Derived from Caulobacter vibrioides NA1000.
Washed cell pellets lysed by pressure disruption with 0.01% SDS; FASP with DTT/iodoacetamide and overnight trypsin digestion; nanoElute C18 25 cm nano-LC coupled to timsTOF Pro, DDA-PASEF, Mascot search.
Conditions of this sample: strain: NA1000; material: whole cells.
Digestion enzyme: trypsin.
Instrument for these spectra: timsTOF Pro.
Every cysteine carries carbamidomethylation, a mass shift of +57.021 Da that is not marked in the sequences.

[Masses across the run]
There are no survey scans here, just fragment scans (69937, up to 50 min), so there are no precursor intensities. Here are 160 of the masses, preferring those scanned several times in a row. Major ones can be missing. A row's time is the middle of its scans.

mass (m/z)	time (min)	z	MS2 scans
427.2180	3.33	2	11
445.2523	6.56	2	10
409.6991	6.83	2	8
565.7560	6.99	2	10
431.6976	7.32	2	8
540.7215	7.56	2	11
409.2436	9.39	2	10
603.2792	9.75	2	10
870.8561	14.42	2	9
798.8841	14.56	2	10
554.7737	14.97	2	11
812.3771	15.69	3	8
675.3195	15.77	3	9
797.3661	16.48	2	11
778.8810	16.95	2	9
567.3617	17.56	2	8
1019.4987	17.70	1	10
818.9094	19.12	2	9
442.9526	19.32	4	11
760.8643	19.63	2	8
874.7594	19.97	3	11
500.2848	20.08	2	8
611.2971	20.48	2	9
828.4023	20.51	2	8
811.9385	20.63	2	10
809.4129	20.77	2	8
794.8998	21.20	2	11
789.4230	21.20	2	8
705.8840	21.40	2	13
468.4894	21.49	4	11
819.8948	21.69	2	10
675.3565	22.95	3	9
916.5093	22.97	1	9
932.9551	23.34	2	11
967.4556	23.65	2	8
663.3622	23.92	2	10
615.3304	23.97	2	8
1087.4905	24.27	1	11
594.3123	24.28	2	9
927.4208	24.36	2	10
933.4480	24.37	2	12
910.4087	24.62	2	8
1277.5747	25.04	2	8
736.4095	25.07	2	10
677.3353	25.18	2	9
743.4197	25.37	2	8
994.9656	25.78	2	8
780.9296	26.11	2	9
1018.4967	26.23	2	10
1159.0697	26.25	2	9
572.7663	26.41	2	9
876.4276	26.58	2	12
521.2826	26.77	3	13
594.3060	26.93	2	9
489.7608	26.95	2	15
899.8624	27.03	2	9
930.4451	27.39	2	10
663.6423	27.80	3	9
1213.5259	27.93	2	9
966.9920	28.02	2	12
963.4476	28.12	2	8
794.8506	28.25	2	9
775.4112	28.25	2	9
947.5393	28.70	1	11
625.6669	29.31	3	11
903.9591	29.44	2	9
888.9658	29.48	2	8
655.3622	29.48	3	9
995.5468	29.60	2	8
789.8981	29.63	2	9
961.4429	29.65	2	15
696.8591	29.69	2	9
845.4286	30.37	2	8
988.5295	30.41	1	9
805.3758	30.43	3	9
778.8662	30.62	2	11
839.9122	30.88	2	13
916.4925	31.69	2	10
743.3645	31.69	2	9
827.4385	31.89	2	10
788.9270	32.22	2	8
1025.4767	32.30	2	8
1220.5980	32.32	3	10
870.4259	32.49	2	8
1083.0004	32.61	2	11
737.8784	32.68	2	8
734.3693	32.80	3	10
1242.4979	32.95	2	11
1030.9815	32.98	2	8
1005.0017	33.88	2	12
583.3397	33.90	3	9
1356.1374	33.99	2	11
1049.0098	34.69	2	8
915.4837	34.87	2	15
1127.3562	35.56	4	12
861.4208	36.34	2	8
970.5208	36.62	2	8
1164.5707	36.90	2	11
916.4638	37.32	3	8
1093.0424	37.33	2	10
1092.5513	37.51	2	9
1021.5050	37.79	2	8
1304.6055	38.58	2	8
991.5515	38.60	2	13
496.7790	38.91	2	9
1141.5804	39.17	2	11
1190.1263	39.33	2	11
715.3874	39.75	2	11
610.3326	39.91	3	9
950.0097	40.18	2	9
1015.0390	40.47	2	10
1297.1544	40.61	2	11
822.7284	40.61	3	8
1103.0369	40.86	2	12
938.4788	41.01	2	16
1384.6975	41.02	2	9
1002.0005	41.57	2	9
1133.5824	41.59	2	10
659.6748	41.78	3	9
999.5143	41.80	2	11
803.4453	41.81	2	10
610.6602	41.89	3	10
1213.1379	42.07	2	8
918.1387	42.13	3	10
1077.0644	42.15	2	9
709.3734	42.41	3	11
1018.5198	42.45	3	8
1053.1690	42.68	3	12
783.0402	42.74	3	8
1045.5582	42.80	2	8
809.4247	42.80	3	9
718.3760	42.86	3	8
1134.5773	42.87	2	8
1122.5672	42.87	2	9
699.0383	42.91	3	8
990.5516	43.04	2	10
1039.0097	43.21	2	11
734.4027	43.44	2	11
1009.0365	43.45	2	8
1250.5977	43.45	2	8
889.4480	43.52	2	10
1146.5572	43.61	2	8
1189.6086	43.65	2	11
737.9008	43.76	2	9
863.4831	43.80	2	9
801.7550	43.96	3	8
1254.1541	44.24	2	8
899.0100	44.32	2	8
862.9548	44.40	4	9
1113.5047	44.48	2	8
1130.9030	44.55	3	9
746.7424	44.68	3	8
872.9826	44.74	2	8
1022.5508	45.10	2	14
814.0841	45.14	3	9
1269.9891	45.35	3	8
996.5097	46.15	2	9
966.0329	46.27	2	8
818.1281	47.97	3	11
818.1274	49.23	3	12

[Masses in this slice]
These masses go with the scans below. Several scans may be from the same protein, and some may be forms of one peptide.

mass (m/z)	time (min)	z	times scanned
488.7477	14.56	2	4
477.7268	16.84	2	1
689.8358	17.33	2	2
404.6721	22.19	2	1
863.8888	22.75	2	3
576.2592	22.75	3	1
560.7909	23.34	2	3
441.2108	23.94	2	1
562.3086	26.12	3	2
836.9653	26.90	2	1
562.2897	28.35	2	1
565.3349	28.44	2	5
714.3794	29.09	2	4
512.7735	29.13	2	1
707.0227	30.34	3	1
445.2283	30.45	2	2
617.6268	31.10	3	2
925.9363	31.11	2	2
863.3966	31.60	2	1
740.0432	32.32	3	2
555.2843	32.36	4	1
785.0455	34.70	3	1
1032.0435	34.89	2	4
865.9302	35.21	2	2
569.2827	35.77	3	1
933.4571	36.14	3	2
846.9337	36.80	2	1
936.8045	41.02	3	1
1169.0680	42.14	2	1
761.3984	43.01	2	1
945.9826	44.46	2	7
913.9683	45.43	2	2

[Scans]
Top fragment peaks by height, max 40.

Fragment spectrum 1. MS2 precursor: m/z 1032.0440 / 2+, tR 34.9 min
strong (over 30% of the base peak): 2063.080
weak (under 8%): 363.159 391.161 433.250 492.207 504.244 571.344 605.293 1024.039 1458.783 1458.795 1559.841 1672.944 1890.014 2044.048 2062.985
Marked peaks: 571.344 y5; 1458.795 y13; 1559.841 y14; 391.161 b4; 504.244 b5; 605.293 b6; 2063.080 prec
Likeliest peptide: GDAFITPQTVNGYKPEVVK
Probability: 60%
Could also be: nothing close
From: TonB-dependent receptor (CCNA_00338, A0A0H3C5N1), if the peptide is right

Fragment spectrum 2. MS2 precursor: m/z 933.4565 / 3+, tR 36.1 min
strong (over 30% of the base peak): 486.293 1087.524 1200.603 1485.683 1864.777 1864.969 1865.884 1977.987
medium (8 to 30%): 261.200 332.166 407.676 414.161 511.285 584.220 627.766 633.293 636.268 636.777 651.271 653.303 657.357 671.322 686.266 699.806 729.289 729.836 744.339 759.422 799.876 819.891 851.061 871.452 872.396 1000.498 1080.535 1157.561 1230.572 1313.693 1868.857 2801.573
Marked peaks: 486.293 y4; 657.357 y6; 871.452 y8; 1000.498 y9; 1087.524 y10; 1200.603 y11; 1313.693 y12; 511.285 b5; 671.322 b6; 872.396 b9; 1485.683 b16; 653.303 b6-H2O
Likeliest peptide: ITPQACGGSATANGQALLSEDVGNPELK
Probability: 90%
Could also be: nothing close
From: TonB-dependent receptor (CCNA_00615, A0A0H3C5V2)

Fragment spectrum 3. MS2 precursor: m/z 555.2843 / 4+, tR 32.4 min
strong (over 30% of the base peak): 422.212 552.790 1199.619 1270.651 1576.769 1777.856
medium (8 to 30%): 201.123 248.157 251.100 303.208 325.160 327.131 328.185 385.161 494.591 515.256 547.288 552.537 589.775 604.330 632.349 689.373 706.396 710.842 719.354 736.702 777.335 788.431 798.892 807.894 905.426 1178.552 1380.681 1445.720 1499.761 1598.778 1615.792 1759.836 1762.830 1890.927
Marked peaks: 248.157 y2; 515.256 y9 2+; 1199.619 y11; 1270.651 y12; 1499.761 y14; 807.894 y15 2+; 1777.856 y16; 1890.927 y17; 328.185 b3; 604.330 b5; 719.354 b6; 1380.681 y13-H2O; 798.892 y15-H2O 2+; 1759.836 y16-H2O
Likeliest peptide: VLDIYDTQAGLGDKNHVMTK
Probability: 90%
Could also be: nothing close
From: TonB-dependent receptor (CCNA_00338, A0A0H3C5N1)

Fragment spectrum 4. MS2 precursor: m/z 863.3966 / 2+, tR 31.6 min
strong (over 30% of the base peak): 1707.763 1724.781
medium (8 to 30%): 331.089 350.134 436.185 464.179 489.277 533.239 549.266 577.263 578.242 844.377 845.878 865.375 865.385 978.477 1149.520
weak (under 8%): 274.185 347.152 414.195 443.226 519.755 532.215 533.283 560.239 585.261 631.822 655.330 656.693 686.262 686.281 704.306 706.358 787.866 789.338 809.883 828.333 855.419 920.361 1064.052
Marked peaks: 274.185 y2; 489.277 y5; 865.385 y8; 978.477 y9; 1149.520 y11; 631.822 y12 2+; 350.134 b3; 464.179 b4; 577.263 b5; 560.239 b5-NH3; 844.377 b8-NH3; 436.185 a4; 549.266 a5
Likeliest peptide: YDANLGNLCTDGSAVR
Probability: 90%
Could also be: nothing close
From: TonB-dependent receptor (CCNA_00615, A0A0H3C5V2)

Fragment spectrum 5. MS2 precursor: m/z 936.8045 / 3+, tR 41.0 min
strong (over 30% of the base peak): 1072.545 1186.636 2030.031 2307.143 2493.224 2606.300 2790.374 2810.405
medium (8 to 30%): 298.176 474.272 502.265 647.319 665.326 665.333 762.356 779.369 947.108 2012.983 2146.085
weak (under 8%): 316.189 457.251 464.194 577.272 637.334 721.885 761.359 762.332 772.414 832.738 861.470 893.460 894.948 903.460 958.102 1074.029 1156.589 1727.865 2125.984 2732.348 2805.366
Marked peaks: 1186.636 y11; 721.885 y13 2+; 772.414 y14 2+; 893.460 y17 2+; 2030.031 y19; 1072.545 y20 2+; 2307.143 y21; 2493.224 y22; 2606.300 y23; 316.189 b3; 502.265 b4; 665.333 b5; 779.369 b6; 2012.983 y19-NH3; 298.176 b3-H2O; 647.319 b5-H2O; 761.359 b6-H2O; 762.356 b6-NH3; 474.272 a4; 637.334 a5; 464.194 int(WYN)
Likeliest peptide: TTLWYNPFGGQTQQPGGLTDRLETK
Probability: 90%
Could also be: nothing close
From: TonB-dependent receptor (CCNA_00615, A0A0H3C5V2)

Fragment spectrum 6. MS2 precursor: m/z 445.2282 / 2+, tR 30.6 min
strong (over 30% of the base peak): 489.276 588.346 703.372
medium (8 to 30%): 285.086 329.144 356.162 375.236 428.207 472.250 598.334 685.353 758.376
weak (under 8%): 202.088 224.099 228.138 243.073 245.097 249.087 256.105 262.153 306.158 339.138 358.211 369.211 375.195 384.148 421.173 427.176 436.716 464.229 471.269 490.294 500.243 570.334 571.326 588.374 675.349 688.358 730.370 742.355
Marked peaks: 262.153 y2; 375.236 y3; 489.276 y4; 588.346 y5; 703.372 y6; 358.211 y3-NH3; 471.269 y4-H2O; 472.250 y4-NH3; 570.334 y5-H2O; 571.326 y5-NH3; 685.353 y6-H2O; 436.716 prec-NH3 2+; 329.144 int(DVN)
Likeliest peptide: WDVNLSR
Probability: 99%
Could also be: nothing close
From: TonB-dependent receptor (CCNA_00615, A0A0H3C5V2)

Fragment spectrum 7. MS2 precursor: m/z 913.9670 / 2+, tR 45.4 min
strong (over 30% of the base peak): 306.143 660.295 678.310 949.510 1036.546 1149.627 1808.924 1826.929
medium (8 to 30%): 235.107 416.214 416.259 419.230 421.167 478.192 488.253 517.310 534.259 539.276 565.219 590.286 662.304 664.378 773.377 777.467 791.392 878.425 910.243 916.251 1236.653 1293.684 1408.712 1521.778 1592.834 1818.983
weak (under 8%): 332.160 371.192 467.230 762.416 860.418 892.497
Marked peaks: 416.259 y4; 517.310 y5; 664.378 y6; 777.467 y7; 892.497 y8; 949.510 y9; 1036.546 y10; 1149.627 y11; 1236.653 y12; 1293.684 y13; 1408.712 y14; 1521.778 y15; 1592.834 y16; 235.107 b2; 306.143 b3; 419.230 b4; 534.259 b5; 678.310 b7; 791.392 b8; 878.425 b9; 660.295 b7-H2O; 773.377 b8-H2O; 860.418 b9-H2O; 1826.929 prec
Likeliest peptide: AYALDGSLSGDLFTLAGR
Probability: 99%
Could also be: nothing close
From: TonB-dependent receptor (CCNA_00615, A0A0H3C5V2)

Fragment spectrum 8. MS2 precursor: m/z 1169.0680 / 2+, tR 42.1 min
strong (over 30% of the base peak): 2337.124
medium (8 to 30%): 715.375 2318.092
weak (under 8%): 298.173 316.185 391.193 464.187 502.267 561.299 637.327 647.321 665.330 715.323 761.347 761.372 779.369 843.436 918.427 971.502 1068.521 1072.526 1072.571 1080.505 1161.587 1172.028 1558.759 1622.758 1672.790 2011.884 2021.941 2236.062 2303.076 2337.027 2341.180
Relative to scan 5, this peptide measures about 471.27 Da lighter. Recurring here: that scan's b3, b4, b5 and b6. Shifted by that mass: that scan's y11 to 715.375 (y7 here), y19 to 1558.759 (y15 here), y22 to 2021.941 (y18 here).
Marked peaks: 391.193 y3; 561.299 y5; 715.375 y7; 843.436 y8; 971.502 y9; 1072.526 y10; 1558.759 y15; 1672.790 y16; 918.427 y17 2+; 2021.941 y18; 2236.062 y20; 316.185 b3; 502.267 b4; 665.330 b5; 779.369 b6; 1080.505 b9; 1622.758 b14; 298.173 b3-H2O; 647.321 b5-H2O; 761.372 b6-H2O; 2337.124 prec
Likeliest peptide: TTLWYNPFGGQTQQPGGLTDR
Probability: 99%
Could also be: nothing close
From: TonB-dependent receptor (CCNA_00615, A0A0H3C5V2)

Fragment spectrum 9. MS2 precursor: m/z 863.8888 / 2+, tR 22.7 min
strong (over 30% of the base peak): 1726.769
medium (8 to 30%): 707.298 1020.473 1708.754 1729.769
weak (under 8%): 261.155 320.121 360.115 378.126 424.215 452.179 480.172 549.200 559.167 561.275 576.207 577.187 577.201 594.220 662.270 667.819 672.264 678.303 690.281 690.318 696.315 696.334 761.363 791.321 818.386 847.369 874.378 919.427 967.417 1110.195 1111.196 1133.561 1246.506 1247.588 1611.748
Marked peaks: 261.155 y2; 424.215 y3; 561.275 y4; 690.318 y5; 761.363 y6; 818.386 y7; 919.427 y8; 1020.473 y9; 1133.561 y10; 1247.588 y11; 667.819 y12 2+; 696.334 y13 2+; 1611.748 y15; 480.172 b5; 594.220 b6; 707.298 b7; 576.207 b6-H2O; 577.187 b6-NH3; 690.281 b7-NH3; 791.321 b8-NH3; 452.179 a5; 1726.769 prec
Likeliest peptide: DGYGSNLTTGAEHYNK
Probability: 99%
Could also be: nothing close
From: TonB-dependent receptor (CCNA_00338, A0A0H3C5N1)

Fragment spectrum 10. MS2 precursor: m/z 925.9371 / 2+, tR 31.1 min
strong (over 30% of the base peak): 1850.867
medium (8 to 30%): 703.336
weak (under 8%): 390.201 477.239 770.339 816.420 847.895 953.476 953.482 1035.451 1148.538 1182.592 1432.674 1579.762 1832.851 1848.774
Marked peaks: 477.239 y5; 703.336 y7; 816.420 y8; 953.482 y9; 1182.592 y11; 1432.674 y13; 1579.762 y14; 847.895 y15 2+; 770.339 b7; 1035.451 b9; 1148.538 b10; 1850.867 prec
Likeliest peptide: GVDFSYTQHLPESSAGR
Probability: 99%
Could also be: nothing close
From: TonB-dependent receptor (CCNA_00615, A0A0H3C5V2)

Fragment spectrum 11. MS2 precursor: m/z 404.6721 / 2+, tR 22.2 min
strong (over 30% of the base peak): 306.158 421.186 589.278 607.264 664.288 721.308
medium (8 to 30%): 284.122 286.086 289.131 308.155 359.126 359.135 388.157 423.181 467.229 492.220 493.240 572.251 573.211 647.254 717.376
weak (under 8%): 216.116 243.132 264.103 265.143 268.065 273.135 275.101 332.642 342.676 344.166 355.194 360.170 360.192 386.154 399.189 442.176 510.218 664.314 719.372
Marked peaks: 306.158 y2; 421.186 y3; 607.264 y4; 664.288 y5; 332.642 y5 2+; 721.308 y6; 388.157 b4; 289.131 y2-NH3; 647.254 y5-NH3; 359.135 int(GWD)
Likeliest peptide: SGGWDMR
Probability: 99%
Could also be: nothing close
From: TonB-dependent receptor (CCNA_00338, A0A0H3C5N1)

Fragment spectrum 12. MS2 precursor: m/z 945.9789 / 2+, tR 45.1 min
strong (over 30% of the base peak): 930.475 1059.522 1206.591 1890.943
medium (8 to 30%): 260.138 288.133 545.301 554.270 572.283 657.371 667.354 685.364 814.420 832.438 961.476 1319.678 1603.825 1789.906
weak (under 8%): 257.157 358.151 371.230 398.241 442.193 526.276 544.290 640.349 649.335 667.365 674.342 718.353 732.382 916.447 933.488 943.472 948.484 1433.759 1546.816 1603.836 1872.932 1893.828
Marked peaks: 732.382 y6; 930.475 y8; 1059.522 y9; 1206.591 y10; 1319.678 y11; 1546.816 y14; 1603.825 y15; 1789.906 y16; 288.133 b2; 572.283 b6; 685.364 b7; 832.438 b8; 961.476 b9; 371.230 y3-H2O; 554.270 b6-H2O; 667.354 b7-H2O; 814.420 b8-H2O; 943.472 b9-H2O; 260.138 a2; 544.290 a6; 657.371 a7; 933.488 a9; 1890.943 prec; 358.151 int(WGGG)
Likeliest peptide: TWGGGLLFEPTDDIEIK
Probability: 99%
Could also be: nothing close
From: TonB-dependent receptor (CCNA_00615, A0A0H3C5V2)

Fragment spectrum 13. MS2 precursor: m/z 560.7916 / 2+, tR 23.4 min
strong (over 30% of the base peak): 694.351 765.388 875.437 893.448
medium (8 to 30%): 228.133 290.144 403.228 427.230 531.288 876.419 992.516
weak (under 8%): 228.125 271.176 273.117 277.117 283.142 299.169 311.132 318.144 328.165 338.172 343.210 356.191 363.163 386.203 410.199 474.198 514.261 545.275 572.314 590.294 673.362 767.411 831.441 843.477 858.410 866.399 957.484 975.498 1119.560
Marked peaks: 290.144 y2; 403.228 y3; 531.288 y4; 694.351 y5; 765.388 y6; 893.448 y7; 992.516 y8; 228.133 b3; 356.191 b4; 427.230 b5; 590.294 b6; 831.441 b8; 273.117 y2-NH3; 386.203 y3-NH3; 514.261 y4-NH3; 875.437 y7-H2O; 876.419 y7-NH3; 975.498 y8-NH3; 410.199 b5-NH3; 299.169 int(AVQ); 363.163 int(QAY)
Likeliest peptide: GAVQAYQIDR
Probability: 99%
Could also be: nothing close
From: TonB-dependent receptor (CCNA_00615, A0A0H3C5V2)

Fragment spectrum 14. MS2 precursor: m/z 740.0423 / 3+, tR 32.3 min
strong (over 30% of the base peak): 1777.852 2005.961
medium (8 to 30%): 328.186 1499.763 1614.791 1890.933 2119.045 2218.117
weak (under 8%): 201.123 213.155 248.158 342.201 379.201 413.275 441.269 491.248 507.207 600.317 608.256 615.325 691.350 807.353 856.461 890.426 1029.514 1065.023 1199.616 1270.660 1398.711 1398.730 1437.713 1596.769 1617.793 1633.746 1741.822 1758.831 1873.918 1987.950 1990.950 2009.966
The same neutral mass as scan 3, at another charge and at about the same time. The peaks in common include that scan's b3, y2, y11, y12, y14, y16 and y17.
Marked peaks: 248.158 y2; 379.201 y3; 615.325 y5; 1029.514 y9; 1199.616 y11; 600.317 y11 2+; 1270.660 y12; 1398.711 y13; 1499.763 y14; 1614.791 y15; 1777.852 y16; 1890.933 y17; 2005.961 y18; 2119.045 y19; 328.186 b3; 441.269 b4; 691.350 y13-NH3 2+; 1596.769 y15-H2O; 1873.918 y17-NH3; 1987.950 y18-H2O; 413.275 a4; 2218.117 prec; 342.201 int(LDI); 507.207 int(DIYD)
Likeliest peptide: VLDIYDTQAGLGDKNHVMTK
Probability: 99%
Could also be: nothing close
From: TonB-dependent receptor (CCNA_00338, A0A0H3C5N1)

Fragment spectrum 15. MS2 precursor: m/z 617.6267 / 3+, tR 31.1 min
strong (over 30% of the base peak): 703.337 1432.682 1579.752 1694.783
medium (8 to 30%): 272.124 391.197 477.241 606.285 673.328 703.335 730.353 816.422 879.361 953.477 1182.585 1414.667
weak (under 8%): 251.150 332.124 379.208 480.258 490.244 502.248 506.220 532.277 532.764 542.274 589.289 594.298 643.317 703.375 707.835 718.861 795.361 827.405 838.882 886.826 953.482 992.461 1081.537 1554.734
The same neutral mass as scan 10, at another charge and at about the same time. The peaks in common include scan 10's y5, y7, y8, y9, y11, y13 and y14.
Marked peaks: 477.241 y5; 606.285 y6; 703.337 y7; 816.422 y8; 953.482 y9; 1081.537 y10; 1182.585 y11; 673.328 y12 2+; 1432.682 y13; 1579.752 y14; 1694.783 y15; 272.124 b3; 506.220 b5; 838.882 b16 2+; 532.764 y10-NH3 2+; 1414.667 y13-H2O; 707.835 y13-H2O 2+; 251.150 int(HL); 379.208 int(QHL); 480.258 int(TQHL)
Likeliest peptide: GVDFSYTQHLPESSAGR
Probability: 99%
Could also be: nothing close
From: TonB-dependent receptor (CCNA_00615, A0A0H3C5V2)

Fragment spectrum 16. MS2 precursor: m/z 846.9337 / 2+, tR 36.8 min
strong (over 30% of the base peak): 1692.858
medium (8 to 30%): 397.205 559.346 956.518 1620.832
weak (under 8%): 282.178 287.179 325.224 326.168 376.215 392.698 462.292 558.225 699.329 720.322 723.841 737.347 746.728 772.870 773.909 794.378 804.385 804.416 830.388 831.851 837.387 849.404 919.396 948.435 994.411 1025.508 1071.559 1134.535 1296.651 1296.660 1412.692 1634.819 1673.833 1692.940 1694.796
Marked peaks: 462.292 y4; 559.346 y5; 956.518 y8; 1296.660 y11; 282.178 b3; 397.205 b4; 737.347 b7; 948.435 b9; 1134.535 b10; 720.322 b7-NH3; 1692.858 prec
Likeliest peptide: APIDPENPNWPTTLK
Probability: 90%
Could also be: nothing close
From: TonB-dependent receptor (CCNA_00615, A0A0H3C5V2)

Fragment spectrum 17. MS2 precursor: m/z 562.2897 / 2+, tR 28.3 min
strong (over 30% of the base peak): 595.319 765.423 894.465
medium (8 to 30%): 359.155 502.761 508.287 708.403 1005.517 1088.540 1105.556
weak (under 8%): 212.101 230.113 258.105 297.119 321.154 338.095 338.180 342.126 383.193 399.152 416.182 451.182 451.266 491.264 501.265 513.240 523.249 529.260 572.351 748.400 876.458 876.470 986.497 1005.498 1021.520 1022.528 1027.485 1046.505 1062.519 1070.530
Marked peaks: 338.180 y2; 451.266 y3; 508.287 y4; 595.319 y5; 708.403 y6; 765.423 y7; 894.465 y8; 1022.528 y9; 230.113 b2; 359.155 b3; 529.260 b5; 321.154 y2-NH3; 491.264 y4-NH3; 748.400 y7-NH3; 876.458 y8-H2O; 1005.498 y9-NH3; 502.761 y9-H2O 2+; 212.101 b2-H2O; 342.126 b3-NH3; 399.152 b4-NH3; 501.265 a5
Likeliest peptide: TQEGLSGLYR
Probability: 99%
Could also be: nothing close
From: TonB-dependent receptor (CCNA_00615, A0A0H3C5V2)

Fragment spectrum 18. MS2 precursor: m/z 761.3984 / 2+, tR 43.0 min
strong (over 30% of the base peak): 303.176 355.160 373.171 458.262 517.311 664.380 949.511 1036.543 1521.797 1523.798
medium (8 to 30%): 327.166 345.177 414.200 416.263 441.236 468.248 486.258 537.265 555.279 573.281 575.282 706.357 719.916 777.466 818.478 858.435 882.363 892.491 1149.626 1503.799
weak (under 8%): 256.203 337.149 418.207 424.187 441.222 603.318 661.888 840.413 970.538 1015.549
Against scan 7, this peptide measures about 305.14 Da lighter. Recurring here: that scan's y4, y5, y6, y7, y8, y9, y10 and y11. Shifted by that mass: that scan's b7 to 373.171 (b4 here), b8 to 486.258 (b5 here).
Marked peaks: 303.176 y3; 416.263 y4; 517.311 y5; 664.380 y6; 777.466 y7; 892.491 y8; 949.511 y9; 1036.543 y10; 1149.626 y11; 373.171 b4; 486.258 b5; 355.160 b4-H2O; 468.248 b5-H2O; 555.279 b6-H2O; 840.413 b9-H2O; 345.177 a4; 458.262 a5; 1521.797 prec
Likeliest peptide: LDGSLSGDLFTLAGR
Probability: 99%
Could also be: nothing close
From: TonB-dependent receptor (CCNA_00615, A0A0H3C5V2)

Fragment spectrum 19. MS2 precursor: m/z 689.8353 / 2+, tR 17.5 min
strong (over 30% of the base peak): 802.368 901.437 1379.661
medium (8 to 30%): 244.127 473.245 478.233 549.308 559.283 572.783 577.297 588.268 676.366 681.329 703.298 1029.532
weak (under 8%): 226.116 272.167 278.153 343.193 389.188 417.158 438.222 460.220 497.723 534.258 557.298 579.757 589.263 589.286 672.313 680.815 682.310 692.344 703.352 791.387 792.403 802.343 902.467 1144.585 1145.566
Marked peaks: 272.167 y2; 473.245 y4; 588.268 y5; 703.298 y6; 802.368 y7; 901.437 y8; 1029.532 y9; 572.783 y10 2+; 478.233 b4; 577.297 b5; 676.366 b6; 791.387 b7; 460.220 b4-H2O; 559.283 b5-H2O; 244.127 int(DK); 417.158 int(VDDS)
Likeliest peptide: AYDKVVDDSNPR
Probability: 99%
Could also be: nothing close
From: TonB-dependent receptor (CCNA_00338, A0A0H3C5N1)

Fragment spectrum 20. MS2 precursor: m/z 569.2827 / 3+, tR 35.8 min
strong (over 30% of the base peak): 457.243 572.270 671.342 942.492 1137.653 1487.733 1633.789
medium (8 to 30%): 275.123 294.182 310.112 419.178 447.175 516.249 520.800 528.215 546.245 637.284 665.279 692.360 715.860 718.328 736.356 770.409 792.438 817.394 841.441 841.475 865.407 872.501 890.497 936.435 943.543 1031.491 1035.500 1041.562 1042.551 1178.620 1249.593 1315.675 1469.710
Marked peaks: 294.182 y2; 457.243 y3; 572.270 y4; 671.342 y5; 770.409 y6; 841.441 y7; 942.492 y8; 1041.562 y9; 1178.620 y10; 1315.675 y11; 715.860 y12 2+; 1487.733 y13; 528.215 b5; 665.279 b6; 865.407 b8; 936.435 b9; 1035.500 b10; 1249.593 b12; 1469.710 y13-H2O; 637.284 a6; 275.123 int(HH); 310.112 int(GDH); 447.175 int(GDHH)
Likeliest peptide: AFGDHHVTAVVDYFK
Probability: 99%
Could also be: nothing close
From: TonB-dependent receptor (CCNA_00615, A0A0H3C5V2)

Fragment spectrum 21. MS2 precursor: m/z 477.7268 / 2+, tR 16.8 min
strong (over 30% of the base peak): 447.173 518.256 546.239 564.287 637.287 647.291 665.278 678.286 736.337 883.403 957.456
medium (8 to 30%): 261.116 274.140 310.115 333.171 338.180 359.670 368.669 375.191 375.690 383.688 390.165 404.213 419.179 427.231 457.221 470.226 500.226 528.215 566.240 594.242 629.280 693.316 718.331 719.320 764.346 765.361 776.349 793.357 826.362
Relative to scan 20, this peptide measures about 751.39 Da lighter. Recurring here: scan 20's b5 and b6. Shifted by that mass: scan 20's y10 to 427.231 (y4 here), y11 to 564.287 (y5 here), y13 to 736.337 (y7 here).
Marked peaks: 427.231 y4; 564.287 y5; 736.337 y7; 368.669 y7 2+; 883.403 y8; 528.215 b5; 665.278 b6; 764.346 b7; 718.331 y7-H2O; 359.670 y7-H2O 2+; 500.226 a5; 637.287 a6; 310.115 int(GDH); 338.180 int(HVT); 447.173 int(GDHH)
Likeliest peptide: AFGDHHVTA
Probability: 99%
Could also be: nothing close
From: TonB-dependent receptor (CCNA_00615, A0A0H3C5V2)

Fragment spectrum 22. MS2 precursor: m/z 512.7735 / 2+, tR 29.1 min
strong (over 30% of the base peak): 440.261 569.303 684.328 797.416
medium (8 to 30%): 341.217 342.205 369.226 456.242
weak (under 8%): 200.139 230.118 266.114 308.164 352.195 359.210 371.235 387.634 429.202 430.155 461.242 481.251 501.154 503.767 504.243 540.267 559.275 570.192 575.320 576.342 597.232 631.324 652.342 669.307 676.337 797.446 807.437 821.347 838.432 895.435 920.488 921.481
Marked peaks: 369.226 y3; 440.261 y4; 569.303 y5; 684.328 y6; 797.416 y7; 341.217 b3; 456.242 b4; 352.195 y3-NH3; 200.139 a2; 503.767 prec-H2O 2+
Likeliest peptide: NLLDEAPPR
Probability: 99%
Could also be: nothing close
From: TonB-dependent receptor (CCNA_00615, A0A0H3C5V2)

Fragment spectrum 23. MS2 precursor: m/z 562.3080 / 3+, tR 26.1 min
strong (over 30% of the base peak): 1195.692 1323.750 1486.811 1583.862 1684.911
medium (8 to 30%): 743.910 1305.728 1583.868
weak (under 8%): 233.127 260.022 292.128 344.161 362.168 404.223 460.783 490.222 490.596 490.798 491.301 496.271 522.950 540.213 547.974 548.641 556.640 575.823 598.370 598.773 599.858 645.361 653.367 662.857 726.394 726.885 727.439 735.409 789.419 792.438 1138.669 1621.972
Marked peaks: 404.223 y3; 727.439 y6; 490.798 y8 2+; 1138.669 y10; 1195.692 y11; 1323.750 y12; 1486.811 y13; 743.910 y13 2+; 1583.868 y14; 792.438 y14 2+; 362.168 b3; 490.222 b4; 1305.728 y12-H2O; 653.367 y12-H2O 2+; 735.409 y13-NH3 2+; 344.161 b3-H2O; 556.640 prec-NH3 3+; 1684.911 prec; 292.128 int(YQ)
Likeliest peptide: TPYQGGTPRPILQTR
Probability: 99%
Could also be: nothing close
From: TonB-dependent receptor (CCNA_00338, A0A0H3C5N1)

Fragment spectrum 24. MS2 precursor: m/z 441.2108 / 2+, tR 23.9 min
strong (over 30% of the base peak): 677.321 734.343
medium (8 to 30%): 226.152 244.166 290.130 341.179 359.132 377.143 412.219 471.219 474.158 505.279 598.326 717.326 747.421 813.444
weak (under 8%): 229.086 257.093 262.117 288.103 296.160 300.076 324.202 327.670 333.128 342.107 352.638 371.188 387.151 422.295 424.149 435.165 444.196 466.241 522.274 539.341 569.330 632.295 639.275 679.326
Marked peaks: 244.166 y2; 505.279 y4; 677.321 y6; 734.343 y7; 262.117 b3; 377.143 b4; 226.152 y2-H2O; 341.179 y3-NH3; 359.132 b4-H2O
Likeliest peptide: FGGDFNPK
Probability: 99%
Could also be: nothing close
From: TonB-dependent receptor (CCNA_00615, A0A0H3C5V2)

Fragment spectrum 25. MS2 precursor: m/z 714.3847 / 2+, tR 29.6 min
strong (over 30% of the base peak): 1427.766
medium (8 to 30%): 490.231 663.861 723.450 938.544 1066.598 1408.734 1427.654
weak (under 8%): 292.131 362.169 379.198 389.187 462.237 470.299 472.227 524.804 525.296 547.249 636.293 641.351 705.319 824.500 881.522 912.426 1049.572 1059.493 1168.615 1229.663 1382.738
Against scan 23, this peptide measures about 257.15 Da lighter. The peaks in common include that scan's b3 and b4. Shifted by that mass: that scan's y6 to 470.299 (y4 here), y10 to 881.522 (y8 here), y11 to 938.544 (y9 here), y12 to 1066.598 (y10 here), y13 to 1229.663 (y11 here).
Marked peaks: 470.299 y4; 723.450 y6; 824.500 y7; 881.522 y8; 938.544 y9; 1066.598 y10; 1229.663 y11; 663.861 y12 2+; 362.169 b3; 490.231 b4; 547.249 b5; 705.319 b7; 1168.615 b11; 641.351 b12 2+; 1049.572 y10-NH3; 524.804 y10-H2O 2+; 525.296 y10-NH3 2+; 462.237 a4; 1427.766 prec; 292.131 int(YQ)
Likeliest peptide: TPYQGGTPRPILQ
Probability: 99%
Could also be: nothing close
From: TonB-dependent receptor (CCNA_00338, A0A0H3C5N1)

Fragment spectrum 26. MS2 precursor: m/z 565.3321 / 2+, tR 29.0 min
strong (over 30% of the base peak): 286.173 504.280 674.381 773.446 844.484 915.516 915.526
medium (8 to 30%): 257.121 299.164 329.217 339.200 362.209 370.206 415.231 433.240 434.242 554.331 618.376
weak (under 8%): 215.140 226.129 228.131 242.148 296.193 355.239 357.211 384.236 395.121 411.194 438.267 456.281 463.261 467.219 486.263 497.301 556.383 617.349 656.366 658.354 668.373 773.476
Marked peaks: 362.209 y3; 433.240 y4; 504.280 y5; 674.381 y7; 773.446 y8; 844.484 y9; 915.526 y10; 215.140 b2; 286.173 b3; 357.211 b4; 456.281 b5; 415.231 y4-H2O; 486.263 y5-H2O; 656.366 y7-H2O; 339.200 b4-H2O; 438.267 b5-H2O; 329.217 a4; 242.148 int(AAV); 370.206 int(IAAN)
Likeliest peptide: TLAAVGIAANTK
Probability: 99%
Could also be: nothing close
From: TonB-dependent receptor (CCNA_00615, A0A0H3C5V2)

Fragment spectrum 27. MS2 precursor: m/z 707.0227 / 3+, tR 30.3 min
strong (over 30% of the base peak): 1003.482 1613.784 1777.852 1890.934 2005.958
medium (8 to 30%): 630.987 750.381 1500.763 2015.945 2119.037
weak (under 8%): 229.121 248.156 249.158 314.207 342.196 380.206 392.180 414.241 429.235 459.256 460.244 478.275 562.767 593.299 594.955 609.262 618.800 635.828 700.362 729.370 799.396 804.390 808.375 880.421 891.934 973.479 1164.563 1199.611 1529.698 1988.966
Compared with scan 14, this peptide measures about 99.06 Da lighter. Shared peaks include scan 14's y2, y11, y16, y17 and y18. Moved by the same mass: that scan's b3 to 229.121 (b2 here).
Marked peaks: 248.156 y2; 478.275 y4; 729.370 y6; 429.235 y7 2+; 1199.611 y11; 635.828 y12 2+; 750.381 y14 2+; 1777.852 y16; 1890.934 y17; 2005.958 y18; 1003.482 y18 2+; 229.121 b2; 342.196 b3; 799.396 y15-NH3 2+; 880.421 y16-H2O 2+; 314.207 a3; 2119.037 prec; 380.206 int(KNH); 392.180 int(DIY)
Likeliest peptide: LDIYDTQAGLGDKNHVMTK
Probability: 99%
Could also be: nothing close
From: TonB-dependent receptor (CCNA_00338, A0A0H3C5N1)

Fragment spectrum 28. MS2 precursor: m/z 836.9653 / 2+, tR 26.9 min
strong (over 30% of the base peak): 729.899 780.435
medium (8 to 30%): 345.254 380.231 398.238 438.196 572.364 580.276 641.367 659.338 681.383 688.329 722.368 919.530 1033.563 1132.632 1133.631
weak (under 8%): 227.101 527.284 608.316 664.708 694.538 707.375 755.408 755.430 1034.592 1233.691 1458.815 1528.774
Marked peaks: 345.254 y3; 919.530 y8; 1033.563 y9; 1132.632 y10; 1233.691 y11; 681.383 y12 2+; 1458.815 y13; 729.899 y13 2+; 780.435 y14 2+; 755.408 b14-NH3 2+; 1133.631 y10 isotope
Likeliest peptide: ITPQTVNGYKPEVVK
Probability: 99%
Could also be: nothing close
From: TonB-dependent receptor (CCNA_00338, A0A0H3C5N1)

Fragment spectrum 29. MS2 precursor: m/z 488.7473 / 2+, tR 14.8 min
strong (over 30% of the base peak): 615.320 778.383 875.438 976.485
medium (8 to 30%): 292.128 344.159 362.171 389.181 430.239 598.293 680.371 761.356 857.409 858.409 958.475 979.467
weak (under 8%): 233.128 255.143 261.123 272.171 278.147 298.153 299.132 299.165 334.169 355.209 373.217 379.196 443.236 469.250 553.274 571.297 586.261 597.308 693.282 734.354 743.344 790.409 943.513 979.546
Compared with scan 25, the neutral mass is about 451.27 Da lighter. The peaks in common include that scan's b3. Moved by the same mass: scan 25's y6 to 272.171 (y2 here), y7 to 373.217 (y3 here), y8 to 430.239 (y4 here), y10 to 615.320 (y6 here), y11 to 778.383 (y7 here).
Marked peaks: 272.171 y2; 373.217 y3; 430.239 y4; 615.320 y6; 778.383 y7; 875.438 y8; 362.171 b3; 255.143 y2-NH3; 355.209 y3-H2O; 469.250 y5-H2O; 597.308 y6-H2O; 598.293 y6-NH3; 761.356 y7-NH3; 858.409 y8-NH3; 344.159 b3-H2O; 586.261 b6-H2O; 976.485 prec; 233.128 int(PY-CO); 261.123 int(PY); 292.128 int(YQ); 389.181 int(PYQ)
Likeliest peptide: TPYQGGTPR
Probability: 99%
Could also be: nothing close
From: TonB-dependent receptor (CCNA_00338, A0A0H3C5N1)

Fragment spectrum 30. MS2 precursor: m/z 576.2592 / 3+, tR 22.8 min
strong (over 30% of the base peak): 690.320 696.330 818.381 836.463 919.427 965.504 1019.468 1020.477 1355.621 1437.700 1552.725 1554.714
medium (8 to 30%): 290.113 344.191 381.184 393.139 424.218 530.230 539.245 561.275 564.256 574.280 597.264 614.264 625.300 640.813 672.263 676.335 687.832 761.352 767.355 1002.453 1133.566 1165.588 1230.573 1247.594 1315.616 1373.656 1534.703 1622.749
The same neutral mass as scan 9, in a different charge state and at about the same time. The peaks in common include scan 9's y5, y6, y7, y8, y9, y10, y11 and y13 2+.
Marked peaks: 424.218 y3; 561.275 y4; 690.320 y5; 761.352 y6; 381.184 y6 2+; 818.381 y7; 919.427 y8; 1020.477 y9; 1133.566 y10; 1247.594 y11; 696.330 y13 2+; 1554.714 y14; 393.139 b4; 1002.453 y9-H2O; 1230.573 y11-NH3; 1373.656 y13-H2O
Likeliest peptide: DGYGSNLTTGAEHYNK
Probability: 99%
Could also be: nothing close
From: TonB-dependent receptor (CCNA_00338, A0A0H3C5N1)
Likely interfering peptide: TADSANAEEGYEALKR [z=3] - 836.463 y7; 965.504 y8; 1165.588 y10; 1437.700 y13; 1552.725 y14

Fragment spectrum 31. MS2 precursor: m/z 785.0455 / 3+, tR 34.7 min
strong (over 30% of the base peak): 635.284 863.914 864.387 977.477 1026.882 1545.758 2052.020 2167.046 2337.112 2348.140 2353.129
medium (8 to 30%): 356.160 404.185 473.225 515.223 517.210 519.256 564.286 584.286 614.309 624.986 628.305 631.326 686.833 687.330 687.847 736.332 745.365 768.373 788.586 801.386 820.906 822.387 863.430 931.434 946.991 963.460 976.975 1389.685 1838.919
Compared with scan 6, this peptide measures about 1463.67 Da heavier. Moved by the same mass: scan 6's y3 to 1838.919 (y18 here), y5 to 2052.020 (y20 here), y6 to 2167.046 (y21 here).
Marked peaks: 635.284 y6; 736.332 y7; 404.185 y8 2+; 864.387 y9; 963.460 y10; 863.430 y17 2+; 1838.919 y18; 976.975 y19 2+; 2052.020 y20; 2167.046 y21; 515.223 b4; 628.305 b5; 614.309 b11 2+; 745.365 b13 2+; 473.225 y10-H2O 2+; 519.256 b9-H2O 2+; 686.833 b12-H2O 2+; 687.330 b12-NH3 2+; 931.434 b17-NH3 2+; 2353.129 prec; 977.477 y19 2+ isotope
Likeliest peptide: WDVNLSRPSATYVGATCEAAGK
Probability: 99%
Could also be: nothing close
From: TonB-dependent receptor (CCNA_00615, A0A0H3C5V2)

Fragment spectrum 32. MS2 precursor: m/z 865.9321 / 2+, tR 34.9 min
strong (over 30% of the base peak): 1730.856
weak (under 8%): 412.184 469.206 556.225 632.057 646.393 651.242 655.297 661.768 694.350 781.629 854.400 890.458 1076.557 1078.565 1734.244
Marked peaks: 646.393 y6; 890.458 y8; 1076.557 y10; 469.206 b5; 655.297 b7; 1730.856 prec
Likeliest peptide: PAADNSVSVDEVTVTAR
Probability: 90%
Could also be: nothing close
From: TonB-dependent receptor (CCNA_00338, A0A0H3C5N1)

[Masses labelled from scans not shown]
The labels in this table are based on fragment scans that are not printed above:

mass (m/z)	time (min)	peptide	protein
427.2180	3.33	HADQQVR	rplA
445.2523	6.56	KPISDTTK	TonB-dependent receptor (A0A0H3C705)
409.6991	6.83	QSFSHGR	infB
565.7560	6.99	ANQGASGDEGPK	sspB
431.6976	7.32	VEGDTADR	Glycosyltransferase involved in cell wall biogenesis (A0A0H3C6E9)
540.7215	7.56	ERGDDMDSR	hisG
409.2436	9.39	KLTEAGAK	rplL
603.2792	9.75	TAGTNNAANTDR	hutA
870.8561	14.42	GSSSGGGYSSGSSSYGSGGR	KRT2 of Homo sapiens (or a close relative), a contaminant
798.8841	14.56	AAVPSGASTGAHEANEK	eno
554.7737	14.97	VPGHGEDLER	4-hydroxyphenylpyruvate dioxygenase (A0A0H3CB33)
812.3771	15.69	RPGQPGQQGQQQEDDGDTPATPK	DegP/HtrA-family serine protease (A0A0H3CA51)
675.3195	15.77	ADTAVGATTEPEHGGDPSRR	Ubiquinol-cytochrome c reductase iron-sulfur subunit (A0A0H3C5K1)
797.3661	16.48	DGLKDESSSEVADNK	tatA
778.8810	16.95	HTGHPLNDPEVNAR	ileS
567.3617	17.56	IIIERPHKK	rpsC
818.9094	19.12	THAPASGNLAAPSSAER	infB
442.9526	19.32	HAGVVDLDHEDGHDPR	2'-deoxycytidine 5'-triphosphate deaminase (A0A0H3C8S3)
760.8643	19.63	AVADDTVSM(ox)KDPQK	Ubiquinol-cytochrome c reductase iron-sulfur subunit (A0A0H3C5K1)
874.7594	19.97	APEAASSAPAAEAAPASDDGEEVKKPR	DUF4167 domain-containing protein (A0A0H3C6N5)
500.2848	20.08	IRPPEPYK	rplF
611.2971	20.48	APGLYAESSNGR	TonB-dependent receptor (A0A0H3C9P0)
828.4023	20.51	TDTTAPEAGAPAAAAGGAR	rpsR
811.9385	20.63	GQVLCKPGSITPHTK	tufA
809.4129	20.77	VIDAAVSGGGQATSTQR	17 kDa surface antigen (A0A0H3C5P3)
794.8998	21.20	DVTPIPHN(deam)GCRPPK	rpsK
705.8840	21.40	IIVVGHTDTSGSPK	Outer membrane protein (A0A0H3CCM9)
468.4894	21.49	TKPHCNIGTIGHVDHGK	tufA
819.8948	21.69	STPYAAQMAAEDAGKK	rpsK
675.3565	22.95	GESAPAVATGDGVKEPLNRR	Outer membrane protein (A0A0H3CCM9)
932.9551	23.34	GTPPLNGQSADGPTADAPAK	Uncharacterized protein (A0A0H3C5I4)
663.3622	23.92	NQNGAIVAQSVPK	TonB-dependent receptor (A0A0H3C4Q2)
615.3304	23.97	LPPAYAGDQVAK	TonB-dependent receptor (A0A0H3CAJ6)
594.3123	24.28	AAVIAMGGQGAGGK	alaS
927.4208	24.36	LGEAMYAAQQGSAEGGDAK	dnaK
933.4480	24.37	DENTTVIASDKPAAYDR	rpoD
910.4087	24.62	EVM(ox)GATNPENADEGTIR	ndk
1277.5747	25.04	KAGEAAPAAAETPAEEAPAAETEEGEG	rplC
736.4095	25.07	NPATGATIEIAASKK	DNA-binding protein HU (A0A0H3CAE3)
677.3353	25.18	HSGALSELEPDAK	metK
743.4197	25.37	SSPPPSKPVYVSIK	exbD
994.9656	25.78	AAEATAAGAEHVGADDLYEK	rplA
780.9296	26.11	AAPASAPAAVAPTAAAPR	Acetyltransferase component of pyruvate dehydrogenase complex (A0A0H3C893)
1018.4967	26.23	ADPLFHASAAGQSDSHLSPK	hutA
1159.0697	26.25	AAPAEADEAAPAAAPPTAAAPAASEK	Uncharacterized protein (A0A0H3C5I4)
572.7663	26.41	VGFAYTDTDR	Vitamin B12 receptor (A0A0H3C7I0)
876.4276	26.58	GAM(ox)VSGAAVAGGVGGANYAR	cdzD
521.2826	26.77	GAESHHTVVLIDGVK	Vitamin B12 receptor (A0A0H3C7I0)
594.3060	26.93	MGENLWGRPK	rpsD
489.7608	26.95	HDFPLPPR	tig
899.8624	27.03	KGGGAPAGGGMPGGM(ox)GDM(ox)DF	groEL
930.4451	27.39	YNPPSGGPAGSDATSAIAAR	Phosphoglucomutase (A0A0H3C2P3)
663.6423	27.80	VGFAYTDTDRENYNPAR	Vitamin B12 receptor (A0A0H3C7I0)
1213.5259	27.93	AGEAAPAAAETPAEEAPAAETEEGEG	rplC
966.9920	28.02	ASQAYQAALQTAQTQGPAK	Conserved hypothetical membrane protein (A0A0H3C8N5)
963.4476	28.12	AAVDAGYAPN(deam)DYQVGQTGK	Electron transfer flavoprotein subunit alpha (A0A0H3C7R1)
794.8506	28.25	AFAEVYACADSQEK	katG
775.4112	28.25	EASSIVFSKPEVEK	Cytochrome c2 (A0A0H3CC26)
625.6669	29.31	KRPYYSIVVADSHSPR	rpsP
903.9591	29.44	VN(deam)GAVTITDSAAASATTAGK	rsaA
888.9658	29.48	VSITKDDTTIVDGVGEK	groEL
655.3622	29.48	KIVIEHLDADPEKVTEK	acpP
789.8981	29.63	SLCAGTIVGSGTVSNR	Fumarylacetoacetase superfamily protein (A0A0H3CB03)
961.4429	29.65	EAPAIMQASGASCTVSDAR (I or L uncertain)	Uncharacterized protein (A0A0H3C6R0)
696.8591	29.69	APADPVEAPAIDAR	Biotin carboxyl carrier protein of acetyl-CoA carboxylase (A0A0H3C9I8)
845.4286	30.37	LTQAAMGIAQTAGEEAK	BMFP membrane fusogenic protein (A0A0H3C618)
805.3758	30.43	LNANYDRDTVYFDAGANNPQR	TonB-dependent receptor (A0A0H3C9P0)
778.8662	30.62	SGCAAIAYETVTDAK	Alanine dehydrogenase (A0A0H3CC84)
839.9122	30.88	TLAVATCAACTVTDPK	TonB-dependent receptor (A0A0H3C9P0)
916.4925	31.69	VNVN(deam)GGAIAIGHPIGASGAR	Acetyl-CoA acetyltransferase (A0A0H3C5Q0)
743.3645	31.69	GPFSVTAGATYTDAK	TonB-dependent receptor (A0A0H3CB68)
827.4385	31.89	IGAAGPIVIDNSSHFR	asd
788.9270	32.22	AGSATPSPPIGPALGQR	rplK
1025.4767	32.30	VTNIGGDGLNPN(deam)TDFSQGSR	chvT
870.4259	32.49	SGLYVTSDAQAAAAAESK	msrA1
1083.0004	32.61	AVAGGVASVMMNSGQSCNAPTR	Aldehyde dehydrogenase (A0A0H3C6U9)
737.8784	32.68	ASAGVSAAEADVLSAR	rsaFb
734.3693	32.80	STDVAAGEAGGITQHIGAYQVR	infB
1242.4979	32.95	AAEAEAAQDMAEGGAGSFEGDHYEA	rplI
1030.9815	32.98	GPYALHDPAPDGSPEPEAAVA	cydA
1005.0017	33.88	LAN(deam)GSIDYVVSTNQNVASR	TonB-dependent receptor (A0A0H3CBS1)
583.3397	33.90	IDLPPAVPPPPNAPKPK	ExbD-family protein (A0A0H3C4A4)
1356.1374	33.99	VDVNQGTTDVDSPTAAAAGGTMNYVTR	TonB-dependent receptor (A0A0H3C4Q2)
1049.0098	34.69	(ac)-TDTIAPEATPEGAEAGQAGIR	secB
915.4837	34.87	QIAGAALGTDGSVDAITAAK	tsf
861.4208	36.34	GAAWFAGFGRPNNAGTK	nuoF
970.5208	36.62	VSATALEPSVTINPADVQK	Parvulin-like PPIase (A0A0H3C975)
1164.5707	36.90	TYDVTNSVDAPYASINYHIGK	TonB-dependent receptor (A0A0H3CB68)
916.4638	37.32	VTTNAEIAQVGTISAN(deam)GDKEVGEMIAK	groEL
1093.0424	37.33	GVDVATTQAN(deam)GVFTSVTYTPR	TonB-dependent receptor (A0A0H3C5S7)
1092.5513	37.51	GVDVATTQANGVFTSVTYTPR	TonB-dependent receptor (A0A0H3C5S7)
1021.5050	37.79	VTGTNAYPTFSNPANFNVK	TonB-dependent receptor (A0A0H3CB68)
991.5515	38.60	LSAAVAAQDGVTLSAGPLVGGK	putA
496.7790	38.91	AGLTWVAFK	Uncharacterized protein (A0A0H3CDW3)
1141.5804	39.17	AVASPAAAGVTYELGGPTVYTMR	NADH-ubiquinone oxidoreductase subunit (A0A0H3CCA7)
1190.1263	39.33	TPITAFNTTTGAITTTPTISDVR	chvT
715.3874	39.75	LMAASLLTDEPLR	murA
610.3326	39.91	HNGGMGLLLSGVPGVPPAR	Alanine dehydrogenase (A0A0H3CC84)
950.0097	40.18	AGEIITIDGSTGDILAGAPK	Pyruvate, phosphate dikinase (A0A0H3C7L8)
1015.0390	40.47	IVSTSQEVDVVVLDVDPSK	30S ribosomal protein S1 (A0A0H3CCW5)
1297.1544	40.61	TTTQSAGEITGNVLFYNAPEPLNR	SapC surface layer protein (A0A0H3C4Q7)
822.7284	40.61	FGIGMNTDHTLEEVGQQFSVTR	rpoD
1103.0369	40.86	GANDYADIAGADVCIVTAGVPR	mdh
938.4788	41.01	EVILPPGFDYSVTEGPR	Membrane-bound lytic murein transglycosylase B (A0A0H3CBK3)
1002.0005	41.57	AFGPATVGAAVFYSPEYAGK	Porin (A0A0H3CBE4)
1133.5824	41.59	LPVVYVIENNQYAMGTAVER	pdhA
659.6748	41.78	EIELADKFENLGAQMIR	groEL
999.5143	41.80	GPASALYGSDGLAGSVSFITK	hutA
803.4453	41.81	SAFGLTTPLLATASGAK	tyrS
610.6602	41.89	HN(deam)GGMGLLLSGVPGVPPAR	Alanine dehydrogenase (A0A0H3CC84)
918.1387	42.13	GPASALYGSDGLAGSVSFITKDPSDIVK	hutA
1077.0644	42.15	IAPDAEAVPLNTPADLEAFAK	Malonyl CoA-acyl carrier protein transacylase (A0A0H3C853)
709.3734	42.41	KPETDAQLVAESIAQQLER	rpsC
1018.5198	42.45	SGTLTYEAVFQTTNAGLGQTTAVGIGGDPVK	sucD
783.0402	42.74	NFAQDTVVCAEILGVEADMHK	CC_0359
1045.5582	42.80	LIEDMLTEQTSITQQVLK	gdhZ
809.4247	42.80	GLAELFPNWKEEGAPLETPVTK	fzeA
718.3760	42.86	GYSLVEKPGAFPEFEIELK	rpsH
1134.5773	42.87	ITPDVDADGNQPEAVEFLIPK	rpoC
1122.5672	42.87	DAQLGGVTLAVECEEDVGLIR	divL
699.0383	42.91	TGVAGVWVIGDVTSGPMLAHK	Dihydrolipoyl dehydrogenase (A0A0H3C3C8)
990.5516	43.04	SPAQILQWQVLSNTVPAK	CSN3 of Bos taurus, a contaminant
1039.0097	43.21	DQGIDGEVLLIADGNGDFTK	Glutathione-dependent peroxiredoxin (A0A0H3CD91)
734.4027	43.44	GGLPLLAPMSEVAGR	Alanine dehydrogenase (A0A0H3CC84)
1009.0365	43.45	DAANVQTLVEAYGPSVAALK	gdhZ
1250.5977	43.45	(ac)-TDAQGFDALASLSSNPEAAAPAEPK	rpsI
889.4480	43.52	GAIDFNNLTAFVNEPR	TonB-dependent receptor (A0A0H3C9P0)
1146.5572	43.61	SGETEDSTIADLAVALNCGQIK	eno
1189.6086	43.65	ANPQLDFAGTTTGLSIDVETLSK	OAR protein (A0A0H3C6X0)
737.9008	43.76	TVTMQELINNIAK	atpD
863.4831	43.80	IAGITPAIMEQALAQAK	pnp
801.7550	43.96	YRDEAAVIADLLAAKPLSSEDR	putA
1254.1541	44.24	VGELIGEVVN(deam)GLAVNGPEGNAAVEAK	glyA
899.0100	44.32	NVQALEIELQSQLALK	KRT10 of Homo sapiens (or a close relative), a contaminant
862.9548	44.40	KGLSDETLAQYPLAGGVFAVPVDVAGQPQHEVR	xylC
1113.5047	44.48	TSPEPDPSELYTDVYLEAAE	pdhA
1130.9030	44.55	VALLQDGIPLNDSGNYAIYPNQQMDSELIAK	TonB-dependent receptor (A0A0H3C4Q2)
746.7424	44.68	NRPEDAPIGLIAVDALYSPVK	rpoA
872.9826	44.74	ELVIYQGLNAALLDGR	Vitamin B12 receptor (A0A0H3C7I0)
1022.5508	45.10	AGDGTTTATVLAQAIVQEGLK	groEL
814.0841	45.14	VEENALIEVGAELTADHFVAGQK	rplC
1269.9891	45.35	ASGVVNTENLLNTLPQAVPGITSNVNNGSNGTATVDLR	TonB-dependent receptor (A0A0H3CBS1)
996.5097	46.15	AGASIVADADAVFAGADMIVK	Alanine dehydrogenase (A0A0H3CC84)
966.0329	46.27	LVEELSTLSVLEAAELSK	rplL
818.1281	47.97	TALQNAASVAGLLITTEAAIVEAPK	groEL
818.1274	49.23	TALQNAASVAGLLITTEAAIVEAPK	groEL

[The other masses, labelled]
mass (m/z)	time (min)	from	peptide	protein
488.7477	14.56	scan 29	TPYQGGTPR	TonB-dependent receptor (A0A0H3C5N1)
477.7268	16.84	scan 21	AFGDHHVTA	TonB-dependent receptor (A0A0H3C5V2)
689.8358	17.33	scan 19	AYDKVVDDSNPR	TonB-dependent receptor (A0A0H3C5N1)
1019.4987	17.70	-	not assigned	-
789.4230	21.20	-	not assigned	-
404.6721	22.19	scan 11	SGGWDMR	TonB-dependent receptor (A0A0H3C5N1)
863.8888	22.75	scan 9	DGYGSNLTTGAEHYNK	TonB-dependent receptor (A0A0H3C5N1)
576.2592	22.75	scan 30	DGYGSNLTTGAEHYNK	TonB-dependent receptor (A0A0H3C5N1)
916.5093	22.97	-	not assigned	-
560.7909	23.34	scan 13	GAVQAYQIDR	TonB-dependent receptor (A0A0H3C5V2)
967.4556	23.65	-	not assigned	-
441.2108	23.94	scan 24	FGGDFNPK	TonB-dependent receptor (A0A0H3C5V2)
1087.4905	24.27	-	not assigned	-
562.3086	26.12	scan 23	TPYQGGTPRPILQTR	TonB-dependent receptor (A0A0H3C5N1)
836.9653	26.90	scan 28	ITPQTVNGYKPEVVK	TonB-dependent receptor (A0A0H3C5N1)
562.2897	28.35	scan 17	TQEGLSGLYR	TonB-dependent receptor (A0A0H3C5V2)
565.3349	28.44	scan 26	TLAAVGIAANTK	TonB-dependent receptor (A0A0H3C5V2)
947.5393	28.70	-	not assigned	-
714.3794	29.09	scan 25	TPYQGGTPRPILQ	TonB-dependent receptor (A0A0H3C5N1)
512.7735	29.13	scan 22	NLLDEAPPR	TonB-dependent receptor (A0A0H3C5V2)
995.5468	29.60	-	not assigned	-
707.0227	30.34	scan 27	LDIYDTQAGLGDKNHVMTK	TonB-dependent receptor (A0A0H3C5N1)
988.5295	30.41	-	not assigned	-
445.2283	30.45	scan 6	WDVNLSR	TonB-dependent receptor (A0A0H3C5V2)
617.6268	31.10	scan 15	GVDFSYTQHLPESSAGR	TonB-dependent receptor (A0A0H3C5V2)
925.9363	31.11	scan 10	GVDFSYTQHLPESSAGR	TonB-dependent receptor (A0A0H3C5V2)
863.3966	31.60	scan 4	YDANLGNLCTDGSAVR	TonB-dependent receptor (A0A0H3C5V2)
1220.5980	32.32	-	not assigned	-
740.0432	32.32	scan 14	VLDIYDTQAGLGDKNHVMTK	TonB-dependent receptor (A0A0H3C5N1)
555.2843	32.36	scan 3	VLDIYDTQAGLGDKNHVMTK	TonB-dependent receptor (A0A0H3C5N1)
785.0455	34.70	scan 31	WDVNLSRPSATYVGATCEAAGK	TonB-dependent receptor (A0A0H3C5V2)
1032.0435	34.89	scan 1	GDAFITPQTVNGYKPEVVK (uncertain)	TonB-dependent receptor (A0A0H3C5N1), if the peptide is right
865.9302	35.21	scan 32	PAADNSVSVDEVTVTAR	TonB-dependent receptor (A0A0H3C5N1)
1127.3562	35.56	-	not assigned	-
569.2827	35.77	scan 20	AFGDHHVTAVVDYFK	TonB-dependent receptor (A0A0H3C5V2)
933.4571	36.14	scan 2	ITPQACGGSATANGQALLSEDVGNPELK	TonB-dependent receptor (A0A0H3C5V2)
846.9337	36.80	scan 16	APIDPENPNWPTTLK	TonB-dependent receptor (A0A0H3C5V2)
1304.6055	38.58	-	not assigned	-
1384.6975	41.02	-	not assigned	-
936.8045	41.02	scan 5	TTLWYNPFGGQTQQPGGLTDRLETK	TonB-dependent receptor (A0A0H3C5V2)
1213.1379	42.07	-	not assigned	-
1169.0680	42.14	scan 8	TTLWYNPFGGQTQQPGGLTDR	TonB-dependent receptor (A0A0H3C5V2)
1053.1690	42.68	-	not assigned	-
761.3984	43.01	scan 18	LDGSLSGDLFTLAGR	TonB-dependent receptor (A0A0H3C5V2)
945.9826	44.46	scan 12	TWGGGLLFEPTDDIEIK	TonB-dependent receptor (A0A0H3C5V2)
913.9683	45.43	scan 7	AYALDGSLSGDLFTLAGR	TonB-dependent receptor (A0A0H3C5V2)

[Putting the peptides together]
- Scans 2, 4, 5, 6, 7, 8, 10, 12, 13, 15, 16, 17, 18, 20, 21, 22, 24, 26 and 31: 18 peptides of TonB-dependent receptor (CCNA_00615, A0A0H3C5V2). These scans cover residues 96-105, 255-269, 385-399, 466-475, 480-495, 497-543, 552-569, 645-652, 696-723, 729-745, 812-828, 896-907 and 936-944 of its 972 residues.
- Scans 3, 9, 11, 14, 19, 23, 25, 27, 28, 29, 30 and 32: 10 peptides of TonB-dependent receptor (CCNA_00338, A0A0H3C5N1). These scans cover residues 28-44, 211-226, 248-259, 274-293, 439-453, 491-497 and 502-516 of its 746 residues. Scan 1 may belong here too.